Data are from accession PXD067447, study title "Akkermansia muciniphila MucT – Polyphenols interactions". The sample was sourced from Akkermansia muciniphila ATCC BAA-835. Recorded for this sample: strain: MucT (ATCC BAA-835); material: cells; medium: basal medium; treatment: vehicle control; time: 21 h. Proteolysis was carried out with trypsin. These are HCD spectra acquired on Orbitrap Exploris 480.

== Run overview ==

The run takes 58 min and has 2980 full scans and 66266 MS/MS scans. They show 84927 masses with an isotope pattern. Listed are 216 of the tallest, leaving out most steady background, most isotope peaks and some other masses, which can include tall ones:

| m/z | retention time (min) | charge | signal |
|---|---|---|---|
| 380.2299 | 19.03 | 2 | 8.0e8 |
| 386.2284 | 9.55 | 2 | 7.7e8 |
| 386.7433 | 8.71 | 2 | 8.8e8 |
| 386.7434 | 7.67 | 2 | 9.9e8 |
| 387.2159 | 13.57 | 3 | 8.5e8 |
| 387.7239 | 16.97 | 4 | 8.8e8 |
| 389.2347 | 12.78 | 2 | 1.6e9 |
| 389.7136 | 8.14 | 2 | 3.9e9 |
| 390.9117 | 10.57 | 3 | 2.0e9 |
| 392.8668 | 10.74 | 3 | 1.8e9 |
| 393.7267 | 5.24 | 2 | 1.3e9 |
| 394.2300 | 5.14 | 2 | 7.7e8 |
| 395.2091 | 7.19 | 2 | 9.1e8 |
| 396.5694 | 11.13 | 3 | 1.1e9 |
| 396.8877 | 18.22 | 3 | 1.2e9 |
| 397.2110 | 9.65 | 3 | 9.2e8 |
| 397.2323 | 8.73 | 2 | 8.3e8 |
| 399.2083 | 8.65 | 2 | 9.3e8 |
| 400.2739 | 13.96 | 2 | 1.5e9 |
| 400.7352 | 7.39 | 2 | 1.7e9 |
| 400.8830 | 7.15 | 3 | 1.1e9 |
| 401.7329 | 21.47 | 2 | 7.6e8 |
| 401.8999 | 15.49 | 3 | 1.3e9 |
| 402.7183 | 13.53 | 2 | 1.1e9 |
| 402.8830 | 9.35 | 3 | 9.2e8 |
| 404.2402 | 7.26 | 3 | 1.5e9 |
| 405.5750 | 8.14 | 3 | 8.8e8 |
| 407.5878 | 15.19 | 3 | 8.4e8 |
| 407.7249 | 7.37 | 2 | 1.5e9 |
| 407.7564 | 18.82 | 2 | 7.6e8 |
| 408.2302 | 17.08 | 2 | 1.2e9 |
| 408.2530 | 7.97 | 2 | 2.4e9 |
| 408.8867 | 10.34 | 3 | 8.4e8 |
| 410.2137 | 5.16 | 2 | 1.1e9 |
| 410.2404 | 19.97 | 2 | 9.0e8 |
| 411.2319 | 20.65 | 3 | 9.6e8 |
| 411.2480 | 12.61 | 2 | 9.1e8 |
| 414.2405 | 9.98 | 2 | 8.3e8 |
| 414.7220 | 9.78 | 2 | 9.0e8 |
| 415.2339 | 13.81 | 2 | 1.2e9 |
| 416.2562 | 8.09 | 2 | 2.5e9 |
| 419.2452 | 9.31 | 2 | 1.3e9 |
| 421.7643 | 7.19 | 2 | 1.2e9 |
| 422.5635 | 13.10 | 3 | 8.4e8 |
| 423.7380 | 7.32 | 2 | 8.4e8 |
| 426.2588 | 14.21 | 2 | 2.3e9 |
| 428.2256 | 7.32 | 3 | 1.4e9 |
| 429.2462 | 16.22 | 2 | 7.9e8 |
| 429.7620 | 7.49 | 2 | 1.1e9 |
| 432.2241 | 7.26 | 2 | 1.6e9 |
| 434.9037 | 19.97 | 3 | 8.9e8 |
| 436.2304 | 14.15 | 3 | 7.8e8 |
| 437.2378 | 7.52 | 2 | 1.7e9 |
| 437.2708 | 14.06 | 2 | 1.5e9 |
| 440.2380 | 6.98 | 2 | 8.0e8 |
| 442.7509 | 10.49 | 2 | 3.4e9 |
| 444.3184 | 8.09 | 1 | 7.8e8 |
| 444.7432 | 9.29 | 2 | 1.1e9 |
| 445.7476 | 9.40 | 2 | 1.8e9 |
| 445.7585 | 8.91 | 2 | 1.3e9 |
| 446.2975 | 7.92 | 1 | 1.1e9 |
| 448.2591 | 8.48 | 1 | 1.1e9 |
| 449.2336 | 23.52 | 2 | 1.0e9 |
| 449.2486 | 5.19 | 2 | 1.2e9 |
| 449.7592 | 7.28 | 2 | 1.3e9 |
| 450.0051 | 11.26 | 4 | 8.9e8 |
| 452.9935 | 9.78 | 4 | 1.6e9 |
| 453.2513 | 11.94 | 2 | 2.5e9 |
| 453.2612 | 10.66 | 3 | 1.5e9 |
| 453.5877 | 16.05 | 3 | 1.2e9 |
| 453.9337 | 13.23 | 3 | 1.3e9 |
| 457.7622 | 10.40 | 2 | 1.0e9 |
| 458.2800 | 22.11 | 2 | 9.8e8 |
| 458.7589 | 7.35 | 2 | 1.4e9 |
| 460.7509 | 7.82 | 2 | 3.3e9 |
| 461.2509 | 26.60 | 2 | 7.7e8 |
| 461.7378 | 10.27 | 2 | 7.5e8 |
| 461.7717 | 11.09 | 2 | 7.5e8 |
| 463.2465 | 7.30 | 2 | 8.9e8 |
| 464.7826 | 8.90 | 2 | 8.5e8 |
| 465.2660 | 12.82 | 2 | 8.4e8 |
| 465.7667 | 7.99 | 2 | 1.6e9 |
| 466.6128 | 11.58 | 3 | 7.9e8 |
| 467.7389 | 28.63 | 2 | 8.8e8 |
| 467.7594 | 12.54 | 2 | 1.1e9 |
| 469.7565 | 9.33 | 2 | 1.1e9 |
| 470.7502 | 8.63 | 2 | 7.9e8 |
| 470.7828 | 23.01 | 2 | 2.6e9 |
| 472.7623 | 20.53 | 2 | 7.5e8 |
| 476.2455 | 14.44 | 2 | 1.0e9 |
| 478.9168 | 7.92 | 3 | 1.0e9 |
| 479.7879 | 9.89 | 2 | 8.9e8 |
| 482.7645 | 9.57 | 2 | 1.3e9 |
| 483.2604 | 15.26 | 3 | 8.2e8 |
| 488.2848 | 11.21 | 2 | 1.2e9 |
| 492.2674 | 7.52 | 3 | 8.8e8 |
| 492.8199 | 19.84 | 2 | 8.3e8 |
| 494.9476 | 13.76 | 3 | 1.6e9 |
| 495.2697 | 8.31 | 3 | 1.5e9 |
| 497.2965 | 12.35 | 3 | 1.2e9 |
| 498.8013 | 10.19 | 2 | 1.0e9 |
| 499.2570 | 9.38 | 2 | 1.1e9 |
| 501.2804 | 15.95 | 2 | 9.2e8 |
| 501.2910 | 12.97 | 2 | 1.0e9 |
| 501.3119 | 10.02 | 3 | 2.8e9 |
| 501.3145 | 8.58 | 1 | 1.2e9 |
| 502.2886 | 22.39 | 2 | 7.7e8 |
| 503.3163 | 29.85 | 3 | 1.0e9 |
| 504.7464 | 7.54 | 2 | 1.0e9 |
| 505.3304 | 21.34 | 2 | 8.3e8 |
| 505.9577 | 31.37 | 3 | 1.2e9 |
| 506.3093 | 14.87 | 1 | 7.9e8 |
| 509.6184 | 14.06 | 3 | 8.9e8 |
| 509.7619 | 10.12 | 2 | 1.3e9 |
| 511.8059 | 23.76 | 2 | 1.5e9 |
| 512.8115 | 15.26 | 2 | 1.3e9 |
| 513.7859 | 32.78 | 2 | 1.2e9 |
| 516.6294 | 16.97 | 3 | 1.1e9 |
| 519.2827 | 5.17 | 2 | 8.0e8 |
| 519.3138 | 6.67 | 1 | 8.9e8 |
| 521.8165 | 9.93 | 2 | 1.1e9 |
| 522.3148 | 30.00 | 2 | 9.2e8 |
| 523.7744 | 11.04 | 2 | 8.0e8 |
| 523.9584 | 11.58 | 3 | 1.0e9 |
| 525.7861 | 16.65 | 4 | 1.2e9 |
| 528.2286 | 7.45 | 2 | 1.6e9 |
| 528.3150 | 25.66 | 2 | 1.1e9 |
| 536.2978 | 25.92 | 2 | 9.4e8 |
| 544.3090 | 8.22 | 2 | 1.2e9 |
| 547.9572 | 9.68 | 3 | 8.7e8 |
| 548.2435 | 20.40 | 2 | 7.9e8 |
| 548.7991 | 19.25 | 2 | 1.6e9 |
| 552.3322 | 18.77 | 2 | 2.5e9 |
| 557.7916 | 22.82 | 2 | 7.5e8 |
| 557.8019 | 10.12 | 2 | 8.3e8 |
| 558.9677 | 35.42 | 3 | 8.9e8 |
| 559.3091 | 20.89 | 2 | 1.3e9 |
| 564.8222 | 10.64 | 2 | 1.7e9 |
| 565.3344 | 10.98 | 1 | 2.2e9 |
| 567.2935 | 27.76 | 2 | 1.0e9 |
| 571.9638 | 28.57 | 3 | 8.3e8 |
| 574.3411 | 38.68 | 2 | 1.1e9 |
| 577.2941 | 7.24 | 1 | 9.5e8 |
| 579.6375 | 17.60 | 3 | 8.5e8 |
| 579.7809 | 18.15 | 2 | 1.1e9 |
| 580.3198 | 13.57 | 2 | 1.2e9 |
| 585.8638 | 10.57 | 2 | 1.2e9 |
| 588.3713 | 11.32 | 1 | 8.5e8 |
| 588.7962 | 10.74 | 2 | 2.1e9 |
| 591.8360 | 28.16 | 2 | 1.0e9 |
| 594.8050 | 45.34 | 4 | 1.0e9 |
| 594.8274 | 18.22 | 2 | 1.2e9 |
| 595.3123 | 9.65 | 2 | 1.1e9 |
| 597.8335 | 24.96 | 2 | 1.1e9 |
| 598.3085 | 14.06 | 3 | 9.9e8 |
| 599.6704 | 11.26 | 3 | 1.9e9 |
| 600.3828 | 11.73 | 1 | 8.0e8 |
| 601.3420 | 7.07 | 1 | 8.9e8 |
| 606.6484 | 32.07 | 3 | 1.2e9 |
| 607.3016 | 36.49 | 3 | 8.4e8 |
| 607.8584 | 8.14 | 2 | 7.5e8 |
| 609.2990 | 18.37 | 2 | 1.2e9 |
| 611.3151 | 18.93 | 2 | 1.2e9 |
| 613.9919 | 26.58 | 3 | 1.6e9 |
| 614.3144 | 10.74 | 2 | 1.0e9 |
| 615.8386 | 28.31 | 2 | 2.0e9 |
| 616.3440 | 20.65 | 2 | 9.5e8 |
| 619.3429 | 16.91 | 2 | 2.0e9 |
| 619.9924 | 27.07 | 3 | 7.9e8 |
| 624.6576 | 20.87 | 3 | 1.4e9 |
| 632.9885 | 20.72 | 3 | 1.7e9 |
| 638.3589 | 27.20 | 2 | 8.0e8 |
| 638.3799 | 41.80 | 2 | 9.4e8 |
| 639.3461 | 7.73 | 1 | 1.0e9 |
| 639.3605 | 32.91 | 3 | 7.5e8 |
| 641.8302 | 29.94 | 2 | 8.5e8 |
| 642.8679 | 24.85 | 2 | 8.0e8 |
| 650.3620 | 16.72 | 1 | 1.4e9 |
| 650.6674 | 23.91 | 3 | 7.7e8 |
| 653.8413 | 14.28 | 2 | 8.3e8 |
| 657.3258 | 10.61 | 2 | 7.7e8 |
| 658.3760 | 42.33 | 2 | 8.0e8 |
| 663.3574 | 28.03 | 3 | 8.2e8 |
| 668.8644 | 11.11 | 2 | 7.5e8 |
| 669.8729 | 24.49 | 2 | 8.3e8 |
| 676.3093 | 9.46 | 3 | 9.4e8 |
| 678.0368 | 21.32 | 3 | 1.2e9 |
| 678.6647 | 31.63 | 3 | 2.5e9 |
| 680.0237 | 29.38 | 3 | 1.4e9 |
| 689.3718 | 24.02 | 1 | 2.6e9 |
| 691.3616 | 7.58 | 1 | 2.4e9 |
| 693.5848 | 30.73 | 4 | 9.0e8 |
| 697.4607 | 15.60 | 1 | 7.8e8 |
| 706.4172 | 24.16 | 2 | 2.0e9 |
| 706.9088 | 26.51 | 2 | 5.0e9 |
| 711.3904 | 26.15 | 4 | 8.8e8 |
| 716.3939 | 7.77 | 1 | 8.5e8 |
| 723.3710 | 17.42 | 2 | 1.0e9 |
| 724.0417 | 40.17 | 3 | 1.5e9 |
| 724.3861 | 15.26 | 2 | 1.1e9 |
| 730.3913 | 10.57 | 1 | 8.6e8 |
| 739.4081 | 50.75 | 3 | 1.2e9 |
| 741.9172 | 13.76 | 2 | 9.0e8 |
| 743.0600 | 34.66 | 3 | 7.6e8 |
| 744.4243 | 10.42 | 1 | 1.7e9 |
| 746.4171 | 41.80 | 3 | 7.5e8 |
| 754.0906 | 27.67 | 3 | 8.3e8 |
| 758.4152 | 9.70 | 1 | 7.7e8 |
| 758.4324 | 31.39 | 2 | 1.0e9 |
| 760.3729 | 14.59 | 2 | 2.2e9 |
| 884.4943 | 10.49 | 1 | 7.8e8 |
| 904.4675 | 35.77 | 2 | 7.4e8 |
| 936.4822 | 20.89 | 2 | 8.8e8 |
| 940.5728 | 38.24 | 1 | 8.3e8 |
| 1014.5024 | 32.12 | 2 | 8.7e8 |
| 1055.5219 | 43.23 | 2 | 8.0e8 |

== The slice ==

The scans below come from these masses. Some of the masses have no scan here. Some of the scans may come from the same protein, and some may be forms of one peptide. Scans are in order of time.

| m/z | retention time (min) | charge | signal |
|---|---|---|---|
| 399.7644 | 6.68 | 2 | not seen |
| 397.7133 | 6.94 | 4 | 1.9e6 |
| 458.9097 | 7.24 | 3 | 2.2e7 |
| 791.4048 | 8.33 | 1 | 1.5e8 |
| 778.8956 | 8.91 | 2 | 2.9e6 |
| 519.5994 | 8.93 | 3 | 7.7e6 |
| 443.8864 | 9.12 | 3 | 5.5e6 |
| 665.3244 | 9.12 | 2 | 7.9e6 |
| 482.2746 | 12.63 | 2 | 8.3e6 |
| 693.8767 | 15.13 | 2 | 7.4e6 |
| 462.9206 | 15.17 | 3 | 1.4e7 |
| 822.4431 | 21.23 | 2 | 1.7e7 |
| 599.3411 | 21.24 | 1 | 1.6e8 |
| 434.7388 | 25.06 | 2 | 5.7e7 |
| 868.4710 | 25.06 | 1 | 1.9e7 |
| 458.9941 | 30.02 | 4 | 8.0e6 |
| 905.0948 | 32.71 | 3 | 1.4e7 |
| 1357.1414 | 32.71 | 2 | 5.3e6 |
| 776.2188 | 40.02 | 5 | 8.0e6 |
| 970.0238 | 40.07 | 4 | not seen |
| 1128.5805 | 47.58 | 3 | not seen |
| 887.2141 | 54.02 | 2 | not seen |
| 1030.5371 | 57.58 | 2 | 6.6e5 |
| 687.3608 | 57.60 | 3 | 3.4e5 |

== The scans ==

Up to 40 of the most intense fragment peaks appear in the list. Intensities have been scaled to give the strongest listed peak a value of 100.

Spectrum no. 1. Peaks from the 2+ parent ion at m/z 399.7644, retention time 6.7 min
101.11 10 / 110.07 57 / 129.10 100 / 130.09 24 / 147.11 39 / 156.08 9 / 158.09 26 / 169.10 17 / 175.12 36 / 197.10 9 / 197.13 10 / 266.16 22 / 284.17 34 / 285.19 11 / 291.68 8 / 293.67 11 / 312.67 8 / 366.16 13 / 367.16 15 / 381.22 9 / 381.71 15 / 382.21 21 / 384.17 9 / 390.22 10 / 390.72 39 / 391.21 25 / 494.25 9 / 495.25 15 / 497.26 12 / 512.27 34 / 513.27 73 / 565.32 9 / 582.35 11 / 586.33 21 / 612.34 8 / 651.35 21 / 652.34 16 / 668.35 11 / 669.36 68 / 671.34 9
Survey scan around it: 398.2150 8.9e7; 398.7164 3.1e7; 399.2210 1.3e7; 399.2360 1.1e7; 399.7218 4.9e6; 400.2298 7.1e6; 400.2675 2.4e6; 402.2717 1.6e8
Marked peaks: y1 = 175.12, y5++ = 285.19, y1-NH3 = 158.09, a1 = 101.11
Interpretation: KTAPLLR (long shot, 25%)
From: Cobalt-precorrin-4 C(11)-methyltransferase (cbiF, A0A6N2RW48), if the peptide is right

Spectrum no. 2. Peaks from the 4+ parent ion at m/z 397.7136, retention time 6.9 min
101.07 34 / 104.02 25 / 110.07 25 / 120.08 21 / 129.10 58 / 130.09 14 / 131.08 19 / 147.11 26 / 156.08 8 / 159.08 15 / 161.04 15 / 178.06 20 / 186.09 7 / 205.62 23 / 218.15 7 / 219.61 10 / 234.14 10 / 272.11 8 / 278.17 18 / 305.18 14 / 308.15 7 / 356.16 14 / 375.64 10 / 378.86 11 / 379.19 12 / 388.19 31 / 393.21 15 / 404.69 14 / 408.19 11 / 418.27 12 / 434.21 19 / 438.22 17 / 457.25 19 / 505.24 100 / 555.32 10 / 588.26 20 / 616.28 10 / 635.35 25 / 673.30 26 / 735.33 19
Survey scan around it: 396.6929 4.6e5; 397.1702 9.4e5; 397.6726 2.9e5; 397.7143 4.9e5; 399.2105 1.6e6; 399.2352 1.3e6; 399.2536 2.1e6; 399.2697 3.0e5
Marked peaks: y1 = 147.11, y2 = 218.15, y3 = 305.18, y4 = 418.27, y5 = 555.32, y5++ = 278.17, b4 = 438.22, b4++ = 219.61, b7++ = 356.16, b8++ = 404.69, y1-H2O = 129.10, y1-NH3 = 130.09, precursor-H2O++++ = 393.21, immonium H = 110.07
Interpretation: GRSHTDGPPKHLSAK (near certain, 99%)
From: DUF4332 domain-containing protein (Amuc_0292, B2UMS8)

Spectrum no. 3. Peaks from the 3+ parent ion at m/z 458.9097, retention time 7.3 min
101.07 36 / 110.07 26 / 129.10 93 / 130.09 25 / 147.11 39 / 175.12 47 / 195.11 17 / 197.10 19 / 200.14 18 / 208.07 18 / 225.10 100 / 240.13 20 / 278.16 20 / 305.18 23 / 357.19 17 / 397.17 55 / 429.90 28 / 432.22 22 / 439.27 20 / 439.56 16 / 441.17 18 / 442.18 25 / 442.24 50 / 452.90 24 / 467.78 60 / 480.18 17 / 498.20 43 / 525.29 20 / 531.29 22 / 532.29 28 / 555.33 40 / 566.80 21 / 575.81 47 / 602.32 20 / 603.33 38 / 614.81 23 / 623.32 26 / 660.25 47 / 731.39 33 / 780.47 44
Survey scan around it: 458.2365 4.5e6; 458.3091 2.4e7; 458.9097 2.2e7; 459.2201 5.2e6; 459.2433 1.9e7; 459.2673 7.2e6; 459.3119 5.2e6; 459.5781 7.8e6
Relative to scan 2, the neutral mass is about 213.12 Da lighter. Recurring here: that scan's y1, y3, y5 and y5++. Moved by the same mass: that scan's b4 to 225.10 (b2 here).
Marked peaks: y1 = 147.11, y3 = 305.18, y5 = 555.33, y5++ = 278.16, y7 = 780.47, y8++ = 439.27, y9++ = 467.78, y10++ = 525.29, y11++ = 575.81, y12+++ = 429.90, b2 = 225.10, b4 = 441.17, b5 = 498.20, b12++ = 614.81, y1-H2O = 129.10, y1-NH3 = 130.09, y2-H2O = 200.14, y11-H2O++ = 566.80, b5-H2O = 480.18, a2 = 197.10, precursor-H2O+++ = 452.90, int. PP = 195.11, immonium H = 110.07
Interpretation: SHTDGPPKHLSAK (near certain, 99%)
From: DUF4332 domain-containing protein (Amuc_0292, B2UMS8)

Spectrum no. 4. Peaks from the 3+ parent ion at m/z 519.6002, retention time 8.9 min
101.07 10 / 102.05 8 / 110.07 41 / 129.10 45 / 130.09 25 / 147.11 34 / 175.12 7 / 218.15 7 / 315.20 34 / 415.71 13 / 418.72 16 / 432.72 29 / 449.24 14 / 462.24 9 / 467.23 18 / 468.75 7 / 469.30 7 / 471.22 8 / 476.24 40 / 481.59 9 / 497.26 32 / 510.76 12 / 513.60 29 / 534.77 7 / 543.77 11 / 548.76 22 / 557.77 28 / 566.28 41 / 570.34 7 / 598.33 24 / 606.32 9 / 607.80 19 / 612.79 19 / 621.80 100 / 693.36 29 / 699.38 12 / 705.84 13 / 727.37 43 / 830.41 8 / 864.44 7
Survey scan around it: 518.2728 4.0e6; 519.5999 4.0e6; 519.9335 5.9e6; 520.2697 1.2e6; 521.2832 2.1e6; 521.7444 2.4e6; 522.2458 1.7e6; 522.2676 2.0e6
Marked peaks: y1 = 147.11, y2 = 218.15, y3 = 315.20, y5 = 606.32, y6 = 693.36, y7 = 830.41, y7++ = 415.71, b5 = 598.33, b6 = 727.37, b7 = 864.44, b7++ = 432.72, b8++ = 476.24, b9++ = 557.77, b10++ = 621.80, b12++ = 705.84, y1-H2O = 129.10, y1-NH3 = 130.09, y8-H2O++ = 471.22, b8-H2O++ = 467.23, b9-H2O++ = 548.76, b10-H2O++ = 612.79, a5 = 570.34, a6 = 699.38, precursor-H2O+++ = 513.60, immonium Q = 101.07, immonium E = 102.05, immonium H = 110.07
Interpretation: ARLQEEHSYQPAK (near certain, 99%)
From: DUF4332 domain-containing protein (Amuc_0292, B2UMS8)

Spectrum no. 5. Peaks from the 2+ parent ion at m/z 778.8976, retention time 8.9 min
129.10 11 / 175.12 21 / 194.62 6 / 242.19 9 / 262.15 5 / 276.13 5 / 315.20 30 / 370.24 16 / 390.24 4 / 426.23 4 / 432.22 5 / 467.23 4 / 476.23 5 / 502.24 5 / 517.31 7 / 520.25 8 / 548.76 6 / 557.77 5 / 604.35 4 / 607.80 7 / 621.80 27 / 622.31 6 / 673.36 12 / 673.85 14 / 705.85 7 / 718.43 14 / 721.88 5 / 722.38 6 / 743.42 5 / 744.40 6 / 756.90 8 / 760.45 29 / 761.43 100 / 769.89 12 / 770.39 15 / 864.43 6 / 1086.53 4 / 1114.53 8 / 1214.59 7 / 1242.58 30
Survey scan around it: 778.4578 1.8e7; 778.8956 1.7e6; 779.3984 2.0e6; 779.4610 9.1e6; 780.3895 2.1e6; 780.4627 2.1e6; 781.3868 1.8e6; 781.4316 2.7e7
Same neutral mass as scan 4, at another charge and at about the same time. The peaks in common include scan 4's b7, b8++, b9++, b10++, b12++ and y3.
Marked peaks: y3 = 315.20, b7 = 864.43, b8++ = 476.23, b9 = 1114.53, b9++ = 557.77, b10 = 1242.58, b10++ = 621.80, b12++ = 705.85, y1-H2O = 129.10, y4-NH3 = 426.23, b8-H2O++ = 467.23, b9-H2O++ = 548.76, a9 = 1086.53, a10 = 1214.59, precursor-H2O++ = 769.89, precursor-H2O++ isotope = 770.39
Interpretation: ARLQEEHSYQPAK (very likely, 90%)
From: DUF4332 domain-containing protein (Amuc_0292, B2UMS8)

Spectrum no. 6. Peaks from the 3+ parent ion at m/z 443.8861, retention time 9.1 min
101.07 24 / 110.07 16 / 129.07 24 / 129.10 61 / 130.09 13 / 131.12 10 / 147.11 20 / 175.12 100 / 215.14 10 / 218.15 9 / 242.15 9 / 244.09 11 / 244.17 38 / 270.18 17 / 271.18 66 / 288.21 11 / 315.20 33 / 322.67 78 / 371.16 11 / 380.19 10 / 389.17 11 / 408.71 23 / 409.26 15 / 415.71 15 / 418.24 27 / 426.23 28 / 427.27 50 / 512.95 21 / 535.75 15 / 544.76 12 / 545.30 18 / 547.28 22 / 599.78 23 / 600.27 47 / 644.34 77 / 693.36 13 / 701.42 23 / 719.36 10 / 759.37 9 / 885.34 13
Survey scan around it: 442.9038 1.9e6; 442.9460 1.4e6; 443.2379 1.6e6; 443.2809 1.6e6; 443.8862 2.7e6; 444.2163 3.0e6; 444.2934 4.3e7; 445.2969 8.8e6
Compared with scan 4, the neutral mass is about 227.14 Da lighter. The peaks in common include that scan's y1, y2, y3, y6 and y7++.
Marked peaks: y1 = 147.11, y2 = 218.15, y3 = 315.20, y6 = 693.36, y7++ = 415.71, y9++ = 544.76, b2 = 242.15, y1-H2O = 129.10, y1-NH3 = 130.09, y9-H2O++ = 535.75, y10-H2O++ = 599.78, y10-NH3++ = 600.27, immonium Q = 101.07, immonium H = 110.07
Interpretation: LQEEHSYQPAK (near certain, 99%)
From: DUF4332 domain-containing protein (Amuc_0292, B2UMS8)

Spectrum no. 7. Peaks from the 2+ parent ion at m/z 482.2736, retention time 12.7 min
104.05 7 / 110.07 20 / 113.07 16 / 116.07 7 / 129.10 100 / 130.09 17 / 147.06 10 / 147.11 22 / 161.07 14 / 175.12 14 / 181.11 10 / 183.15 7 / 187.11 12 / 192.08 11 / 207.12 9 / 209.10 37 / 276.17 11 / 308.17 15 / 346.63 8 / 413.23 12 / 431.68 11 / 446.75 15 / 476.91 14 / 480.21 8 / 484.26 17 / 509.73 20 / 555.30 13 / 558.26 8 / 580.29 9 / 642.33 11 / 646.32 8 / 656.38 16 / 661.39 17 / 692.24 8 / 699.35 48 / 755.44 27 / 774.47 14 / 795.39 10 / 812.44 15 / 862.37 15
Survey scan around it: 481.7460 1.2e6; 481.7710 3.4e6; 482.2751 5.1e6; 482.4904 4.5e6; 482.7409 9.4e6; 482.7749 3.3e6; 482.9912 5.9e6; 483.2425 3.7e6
Marked peaks: y1 = 147.11, y5 = 656.38, y6 = 755.44, y7++ = 446.75, b2 = 209.10, b3 = 308.17, y1-H2O = 129.10, y1-NH3 = 130.09, a2 = 181.11, immonium H = 110.07
Interpretation: AHVFSFKK (near certain, 99%)
From: DUF4332 domain-containing protein (Amuc_0292, B2UMS8)

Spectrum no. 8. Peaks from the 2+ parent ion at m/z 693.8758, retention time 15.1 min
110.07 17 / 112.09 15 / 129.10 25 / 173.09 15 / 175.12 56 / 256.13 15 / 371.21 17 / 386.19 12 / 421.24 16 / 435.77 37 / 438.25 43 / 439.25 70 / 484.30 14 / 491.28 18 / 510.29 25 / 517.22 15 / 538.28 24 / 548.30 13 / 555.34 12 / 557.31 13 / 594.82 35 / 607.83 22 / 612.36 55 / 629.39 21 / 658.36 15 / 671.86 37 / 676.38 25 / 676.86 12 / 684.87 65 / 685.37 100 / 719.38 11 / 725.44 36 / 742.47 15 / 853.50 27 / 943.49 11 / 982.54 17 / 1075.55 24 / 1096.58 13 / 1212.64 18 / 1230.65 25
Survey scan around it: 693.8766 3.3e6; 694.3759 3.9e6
Marked peaks: y1 = 175.12, y6 = 629.39, y7 = 742.47, y8++ = 435.77, y10++ = 557.31, y11++ = 607.83, y12++ = 658.36, b2 = 173.09, b5 = 517.22, b12 = 1212.64, y3-NH3 = 371.21, y4-NH3 = 484.30, y5-NH3 = 555.34, y6-NH3 = 612.36, y7-NH3 = 725.44, y8-NH3 = 853.50, y9-NH3 = 982.54, y9-H2O++ = 491.28, y10-NH3 = 1096.58, y10-H2O++ = 548.30, b3-H2O = 256.13, precursor-H2O++ = 684.87, precursor-NH3++ = 685.37, immonium R-NH3 = 112.09
Interpretation: ATTNEQLGALGRR (near certain, 99%)
From: 2-C-methyl-D-erythritol 2,4-cyclodiphosphate synthase (ispF, B2URI3)

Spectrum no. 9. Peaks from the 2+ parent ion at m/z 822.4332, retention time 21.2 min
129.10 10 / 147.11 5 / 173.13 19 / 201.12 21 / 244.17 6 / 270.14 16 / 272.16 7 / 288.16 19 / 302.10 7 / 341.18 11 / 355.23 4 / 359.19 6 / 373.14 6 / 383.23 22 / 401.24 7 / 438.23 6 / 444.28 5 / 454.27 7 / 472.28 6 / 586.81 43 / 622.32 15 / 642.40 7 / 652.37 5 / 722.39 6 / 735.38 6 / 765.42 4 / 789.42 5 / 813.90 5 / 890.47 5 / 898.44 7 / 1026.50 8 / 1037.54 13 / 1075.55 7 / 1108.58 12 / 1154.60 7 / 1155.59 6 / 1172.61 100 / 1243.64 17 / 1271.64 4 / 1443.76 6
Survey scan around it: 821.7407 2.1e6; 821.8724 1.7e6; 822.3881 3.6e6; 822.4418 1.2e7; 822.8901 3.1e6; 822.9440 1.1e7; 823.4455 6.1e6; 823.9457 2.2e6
Marked peaks: -
Interpretation: no peptide assigned
A peptide near this m/z would explain some peaks: SISLAPGQTHTLYQK/2 at m/z 822.44, with y1 = 147.11, b2 = 201.12, b3 = 288.16, b4 = 401.24, b5 = 472.28, y5 = 652.37, y6 = 789.42, y7 = 890.47, y9 = 1075.55, y10 = 1172.61, y11 = 1243.64, y13 = 1443.76

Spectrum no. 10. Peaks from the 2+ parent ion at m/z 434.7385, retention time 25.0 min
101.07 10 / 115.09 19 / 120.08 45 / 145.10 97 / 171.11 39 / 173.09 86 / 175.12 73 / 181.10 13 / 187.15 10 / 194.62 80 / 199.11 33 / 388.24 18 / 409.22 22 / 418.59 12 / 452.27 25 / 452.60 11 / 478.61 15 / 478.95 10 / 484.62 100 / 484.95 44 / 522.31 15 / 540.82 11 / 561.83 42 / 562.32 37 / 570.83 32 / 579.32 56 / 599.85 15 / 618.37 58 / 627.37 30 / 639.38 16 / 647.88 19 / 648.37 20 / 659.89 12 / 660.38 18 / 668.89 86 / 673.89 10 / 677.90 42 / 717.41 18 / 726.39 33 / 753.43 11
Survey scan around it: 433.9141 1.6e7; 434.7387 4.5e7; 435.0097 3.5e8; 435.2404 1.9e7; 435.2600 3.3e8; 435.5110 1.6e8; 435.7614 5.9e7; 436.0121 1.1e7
Marked peaks: y1 = 175.12, y3 = 409.22, y4 = 522.31, y5 = 579.32, y6 = 726.39, a2 = 115.09, immonium F = 120.08
Interpretation: AAFGIAYR (near certain, 99%)
From: L-fuculokinase (fucK, B2UN37)

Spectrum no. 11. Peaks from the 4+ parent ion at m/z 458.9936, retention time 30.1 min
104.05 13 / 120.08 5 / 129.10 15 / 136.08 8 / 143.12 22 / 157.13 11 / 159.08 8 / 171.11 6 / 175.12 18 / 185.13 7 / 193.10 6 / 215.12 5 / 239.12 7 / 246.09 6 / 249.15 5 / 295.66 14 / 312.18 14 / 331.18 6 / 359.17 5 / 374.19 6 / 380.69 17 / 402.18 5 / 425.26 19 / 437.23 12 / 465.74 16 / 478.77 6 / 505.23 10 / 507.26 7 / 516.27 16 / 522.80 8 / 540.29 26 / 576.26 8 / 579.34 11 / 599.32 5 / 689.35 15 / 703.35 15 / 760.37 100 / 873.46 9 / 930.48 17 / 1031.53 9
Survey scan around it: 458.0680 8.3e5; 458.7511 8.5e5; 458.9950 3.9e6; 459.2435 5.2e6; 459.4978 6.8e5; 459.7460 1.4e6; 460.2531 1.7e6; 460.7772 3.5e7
Marked peaks: y1 = 175.12, y2 = 312.18, y3 = 425.26, y4 = 540.29, y5 = 703.35, y6 = 760.37, y6++ = 380.69, y7 = 873.46, y7++ = 437.23, y8 = 930.48, y8++ = 465.74, y9 = 1031.53, y9++ = 516.27, b3 = 374.19, b4 = 505.23, b6 = 689.35, y9-H2O++ = 507.26, y11-H2O++ = 599.32, int. GI-CO = 143.12, int. IA-CO = 157.13, int. TG = 159.08, int. GI = 171.11, int. IA = 185.13, int. NM = 246.09, int. NMI = 359.17, immonium M = 104.05, immonium Y = 136.08
Interpretation: MKNMIALTGIGYDIHR (near certain, 99%)
From: 2-C-methyl-D-erythritol 2,4-cyclodiphosphate synthase (ispF, B2URI3)

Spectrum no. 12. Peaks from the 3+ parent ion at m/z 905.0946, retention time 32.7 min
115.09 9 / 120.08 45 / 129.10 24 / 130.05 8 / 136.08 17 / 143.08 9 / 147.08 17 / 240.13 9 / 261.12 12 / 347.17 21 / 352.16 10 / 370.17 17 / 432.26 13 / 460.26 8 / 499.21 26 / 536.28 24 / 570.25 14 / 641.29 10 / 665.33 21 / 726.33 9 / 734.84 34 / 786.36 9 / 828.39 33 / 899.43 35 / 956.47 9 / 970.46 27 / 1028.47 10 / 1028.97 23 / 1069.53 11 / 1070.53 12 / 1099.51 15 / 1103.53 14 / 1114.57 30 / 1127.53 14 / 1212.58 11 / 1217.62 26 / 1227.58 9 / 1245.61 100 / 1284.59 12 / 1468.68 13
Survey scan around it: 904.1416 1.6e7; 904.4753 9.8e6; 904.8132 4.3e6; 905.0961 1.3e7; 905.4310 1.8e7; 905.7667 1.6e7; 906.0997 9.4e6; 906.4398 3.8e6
Marked peaks: y1 = 147.08, y2 = 261.12, y4 = 536.28, y5 = 665.33, y6 = 828.39, y7 = 899.43, y8 = 970.46, y9 = 1099.51, y13 = 1468.68, y13++ = 734.84, y19++ = 1127.53, y21++ = 1212.58, b2 = 143.08, b4 = 347.17, b5 = 460.26, b10 = 1114.57, b11 = 1245.61, y1-NH3 = 130.05, y13-NH3++ = 726.33, a2 = 115.09, a5 = 432.26, a11 = 1217.62, int. PGSQ = 370.17, int. PGSQE = 499.21, int. PGSQEA = 570.25, immonium F = 120.08, immonium Y = 136.08
Interpretation: AAFGIAYRTYMPGSQEAAYEKFNQ (near certain, 99%)
From: L-fuculokinase (fucK, B2UN37)

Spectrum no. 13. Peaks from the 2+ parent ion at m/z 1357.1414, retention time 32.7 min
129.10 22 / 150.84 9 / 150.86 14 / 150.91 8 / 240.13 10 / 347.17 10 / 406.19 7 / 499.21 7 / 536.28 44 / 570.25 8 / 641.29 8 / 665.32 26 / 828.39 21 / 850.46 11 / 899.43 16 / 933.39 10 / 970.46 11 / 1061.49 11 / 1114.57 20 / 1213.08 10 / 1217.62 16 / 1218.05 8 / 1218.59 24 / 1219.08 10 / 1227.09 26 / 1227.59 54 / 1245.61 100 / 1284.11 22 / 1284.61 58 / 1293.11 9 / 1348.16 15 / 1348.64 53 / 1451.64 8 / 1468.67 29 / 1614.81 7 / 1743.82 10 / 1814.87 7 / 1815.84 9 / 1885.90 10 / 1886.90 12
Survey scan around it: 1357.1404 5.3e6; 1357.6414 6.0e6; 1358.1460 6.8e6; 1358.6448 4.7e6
Same neutral mass as scan 12, at another charge and at about the same time. Recurring here: that scan's b10, b11, y4, y5, y6, y7, y8 and y13.
Marked peaks: y4 = 536.28, y5 = 665.32, y6 = 828.39, y7 = 899.43, y8 = 970.46, y13 = 1468.67, b4 = 347.17, b8 = 850.46, b10 = 1114.57, b11 = 1245.61, b16 = 1743.82, b17 = 1814.87, b18 = 1885.90, b22++ = 1227.09, b23++ = 1284.11, y13-NH3 = 1451.64, precursor-NH3++ = 1348.64, int. PGSQE = 499.21, int. PGSQEA = 570.25, b22++ isotope = 1227.59, b23++ isotope = 1284.61, b18 isotope = 1886.90
Interpretation: AAFGIAYRTYMPGSQEAAYEKFNQ (near certain, 99%)
From: L-fuculokinase (fucK, B2UN37)

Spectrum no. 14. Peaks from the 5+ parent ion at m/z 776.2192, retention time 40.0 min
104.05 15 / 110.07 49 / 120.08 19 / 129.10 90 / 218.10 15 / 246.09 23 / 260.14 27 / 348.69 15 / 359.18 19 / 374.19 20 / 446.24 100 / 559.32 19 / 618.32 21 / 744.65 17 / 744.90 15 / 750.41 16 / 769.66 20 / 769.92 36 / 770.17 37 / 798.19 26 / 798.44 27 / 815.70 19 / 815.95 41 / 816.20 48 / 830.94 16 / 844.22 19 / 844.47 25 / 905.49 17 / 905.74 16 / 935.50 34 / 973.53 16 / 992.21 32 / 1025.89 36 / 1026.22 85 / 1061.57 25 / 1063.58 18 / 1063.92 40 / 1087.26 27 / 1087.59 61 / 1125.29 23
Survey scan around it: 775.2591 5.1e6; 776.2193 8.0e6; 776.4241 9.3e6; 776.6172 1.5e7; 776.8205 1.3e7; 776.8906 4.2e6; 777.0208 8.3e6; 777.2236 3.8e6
Marked peaks: y4 = 446.24, y5 = 559.32, y6++ = 348.69, y25+++ = 935.50, y27+++ = 992.21, y28+++ = 1025.89, y29+++ = 1063.58, y30+++ = 1087.26, b2 = 260.14, b3 = 374.19, b5 = 618.32, int. NMI = 359.18, immonium M = 104.05, immonium H = 110.07, immonium F = 120.08, y28+++ isotope = 1026.22, y29+++ isotope = 1063.92, y30+++ isotope = 1087.59
Interpretation: MKNMIALTGIGYDIHRFAEVPRPLMLGGVHIPSSR (very likely, 90%)
From: 2-C-methyl-D-erythritol 2,4-cyclodiphosphate synthase (ispF, B2URI3)

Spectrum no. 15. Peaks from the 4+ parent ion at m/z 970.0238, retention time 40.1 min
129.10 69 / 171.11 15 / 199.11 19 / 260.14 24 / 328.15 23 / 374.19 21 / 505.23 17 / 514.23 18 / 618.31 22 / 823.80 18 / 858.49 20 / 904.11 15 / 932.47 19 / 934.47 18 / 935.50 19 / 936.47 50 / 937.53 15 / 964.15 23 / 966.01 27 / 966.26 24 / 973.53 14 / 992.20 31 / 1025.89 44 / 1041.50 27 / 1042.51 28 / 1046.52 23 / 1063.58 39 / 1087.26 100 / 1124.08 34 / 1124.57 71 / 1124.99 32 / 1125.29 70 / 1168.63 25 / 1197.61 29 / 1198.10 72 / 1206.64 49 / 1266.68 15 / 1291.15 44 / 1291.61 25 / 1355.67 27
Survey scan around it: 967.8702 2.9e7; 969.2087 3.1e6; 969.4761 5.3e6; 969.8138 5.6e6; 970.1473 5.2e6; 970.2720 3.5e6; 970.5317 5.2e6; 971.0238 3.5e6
The same neutral mass as scan 14, in a different charge state and at about the same time. Recurring here: that scan's b2, b3, b5, y25+++, y27+++, y28+++, y29+++ and y30+++.
Marked peaks: y12 = 1266.68, y16++ = 858.49, y22+++ = 823.80, y25+++ = 935.50, y27+++ = 992.20, y28+++ = 1025.89, y29+++ = 1063.58, y30+++ = 1087.26, y32+++ = 1168.63, y33+++ = 1206.64, b2 = 260.14, b3 = 374.19, b4 = 505.23, b5 = 618.31
Interpretation: MKNMIALTGIGYDIHRFAEVPRPLMLGGVHIPSSR (very likely, 90%)
From: 2-C-methyl-D-erythritol 2,4-cyclodiphosphate synthase (ispF, B2URI3)

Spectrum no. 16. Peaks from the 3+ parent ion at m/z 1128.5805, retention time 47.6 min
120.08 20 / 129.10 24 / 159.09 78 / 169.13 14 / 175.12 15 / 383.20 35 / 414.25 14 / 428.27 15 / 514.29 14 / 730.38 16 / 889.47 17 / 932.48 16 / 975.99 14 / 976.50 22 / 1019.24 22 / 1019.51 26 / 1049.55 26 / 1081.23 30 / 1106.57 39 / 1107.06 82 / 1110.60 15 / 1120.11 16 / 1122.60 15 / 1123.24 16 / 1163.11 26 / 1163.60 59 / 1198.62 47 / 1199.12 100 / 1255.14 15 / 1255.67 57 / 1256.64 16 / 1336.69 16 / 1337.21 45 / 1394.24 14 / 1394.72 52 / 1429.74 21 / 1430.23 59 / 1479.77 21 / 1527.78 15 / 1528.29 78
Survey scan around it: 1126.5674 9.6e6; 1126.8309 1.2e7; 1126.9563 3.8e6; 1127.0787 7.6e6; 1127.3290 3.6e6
Marked peaks: -
Interpretation: no peptide assigned

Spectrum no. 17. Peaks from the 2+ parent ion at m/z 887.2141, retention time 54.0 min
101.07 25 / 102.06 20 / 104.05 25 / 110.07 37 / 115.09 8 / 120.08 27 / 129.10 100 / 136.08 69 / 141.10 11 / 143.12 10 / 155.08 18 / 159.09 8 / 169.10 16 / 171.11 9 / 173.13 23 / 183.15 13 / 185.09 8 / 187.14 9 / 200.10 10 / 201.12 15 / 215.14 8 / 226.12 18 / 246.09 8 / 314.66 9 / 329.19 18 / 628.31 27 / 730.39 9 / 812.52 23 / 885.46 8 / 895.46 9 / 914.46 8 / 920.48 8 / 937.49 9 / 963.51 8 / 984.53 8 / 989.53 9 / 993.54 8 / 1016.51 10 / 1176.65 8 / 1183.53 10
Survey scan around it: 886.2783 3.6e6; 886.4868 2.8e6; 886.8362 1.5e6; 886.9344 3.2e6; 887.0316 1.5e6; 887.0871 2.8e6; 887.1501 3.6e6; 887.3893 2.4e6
Marked peaks: -
Interpretation: no peptide assigned

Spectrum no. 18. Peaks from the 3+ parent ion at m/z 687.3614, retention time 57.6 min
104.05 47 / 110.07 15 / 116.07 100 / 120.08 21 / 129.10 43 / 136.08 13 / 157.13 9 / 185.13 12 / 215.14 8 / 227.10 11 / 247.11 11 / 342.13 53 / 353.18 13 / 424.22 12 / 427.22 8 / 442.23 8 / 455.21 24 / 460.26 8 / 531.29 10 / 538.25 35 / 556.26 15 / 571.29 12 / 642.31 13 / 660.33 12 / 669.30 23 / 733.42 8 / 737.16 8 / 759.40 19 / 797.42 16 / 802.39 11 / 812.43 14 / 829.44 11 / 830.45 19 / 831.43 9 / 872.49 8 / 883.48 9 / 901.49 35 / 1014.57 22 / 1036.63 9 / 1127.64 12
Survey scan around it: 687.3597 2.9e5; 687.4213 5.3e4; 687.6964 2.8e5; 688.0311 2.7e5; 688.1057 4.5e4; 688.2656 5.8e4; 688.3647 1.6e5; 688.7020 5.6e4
Marked peaks: y1 = 116.07, y2 = 247.11, b5 = 442.23, b7 = 660.33, b8 = 759.40, b9 = 830.45, b10 = 901.49, b11 = 1014.57, b12 = 1127.64, b4-H2O = 353.18, b5-H2O = 424.22, b6-H2O = 571.29, b7-H2O = 642.31, b9-H2O = 812.43, b10-H2O = 883.48, int. IA-CO = 157.13, int. IA = 185.13, int. LT = 215.14, int. PE = 227.10, int. PED = 342.13, int. PEDL = 455.21, int. PEDLT = 556.26, immonium M = 104.05, immonium F = 120.08
Interpretation: EGIAAFAVAAILMPEDLTMP (very likely, 90%)
From: 2-C-methyl-D-erythritol 2,4-cyclodiphosphate synthase (ispF, B2URI3)

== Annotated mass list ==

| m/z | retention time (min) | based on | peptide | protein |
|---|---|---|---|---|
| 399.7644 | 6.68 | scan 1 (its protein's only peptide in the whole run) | KTAPLLR (only a guess) | cbiF, if the peptide is right (rests on one peptide) |
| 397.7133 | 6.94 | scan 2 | GRSHTDGPPKHLSAK | DUF4332 domain-containing protein (B2UMS8) |
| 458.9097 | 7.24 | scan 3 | SHTDGPPKHLSAK | DUF4332 domain-containing protein (B2UMS8) |
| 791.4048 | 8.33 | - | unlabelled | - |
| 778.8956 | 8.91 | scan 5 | ARLQEEHSYQPAK | DUF4332 domain-containing protein (B2UMS8) |
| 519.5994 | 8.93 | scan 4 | ARLQEEHSYQPAK | DUF4332 domain-containing protein (B2UMS8) |
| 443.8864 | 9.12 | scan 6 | LQEEHSYQPAK | DUF4332 domain-containing protein (B2UMS8) |
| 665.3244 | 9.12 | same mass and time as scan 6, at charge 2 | LQEEHSYQPAK | DUF4332 domain-containing protein (B2UMS8) |
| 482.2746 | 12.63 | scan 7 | AHVFSFKK | DUF4332 domain-containing protein (B2UMS8) |
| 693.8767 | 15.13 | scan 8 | ATTNEQLGALGRR | ispF |
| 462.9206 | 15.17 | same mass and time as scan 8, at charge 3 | ATTNEQLGALGRR | ispF |
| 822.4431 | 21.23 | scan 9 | unlabelled | - |
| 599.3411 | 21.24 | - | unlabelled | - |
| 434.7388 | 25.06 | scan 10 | AAFGIAYR | fucK |
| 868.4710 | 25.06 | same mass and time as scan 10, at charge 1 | AAFGIAYR | fucK |
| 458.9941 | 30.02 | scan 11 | MKNMIALTGIGYDIHR | ispF |
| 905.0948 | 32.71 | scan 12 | AAFGIAYRTYMPGSQEAAYEKFNQ | fucK |
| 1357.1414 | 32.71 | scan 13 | AAFGIAYRTYMPGSQEAAYEKFNQ | fucK |
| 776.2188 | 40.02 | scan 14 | MKNMIALTGIGYDIHRFAEVPRPLMLGGVHIPSSR | ispF |
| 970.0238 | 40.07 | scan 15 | MKNMIALTGIGYDIHRFAEVPRPLMLGGVHIPSSR | ispF |
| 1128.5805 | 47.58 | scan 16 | unlabelled | - |
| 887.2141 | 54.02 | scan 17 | unlabelled | - |
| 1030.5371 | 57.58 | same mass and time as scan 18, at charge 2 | EGIAAFAVAAILMPEDLTMP | ispF |
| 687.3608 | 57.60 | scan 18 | EGIAAFAVAAILMPEDLTMP | ispF |

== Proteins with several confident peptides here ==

- Scans 2, 3, 4, 5, 6 and 7: 5 peptides of DUF4332 domain-containing protein (Amuc_0292, B2UMS8). These scans cover residues 108-135 and 223-230 of its 280 residues.
- Scans 8, 11, 14, 15 and 18: 4 peptides of 2-C-methyl-D-erythritol 2,4-cyclodiphosphate synthase (ispF, B2URI3). These scans cover residues 1-35 and 137-169 of its 169 residues.
- Scans 10, 12 and 13: 2 peptides of L-fuculokinase (fucK, B2UN37). These scans cover residues 451-474 of its 474 residues.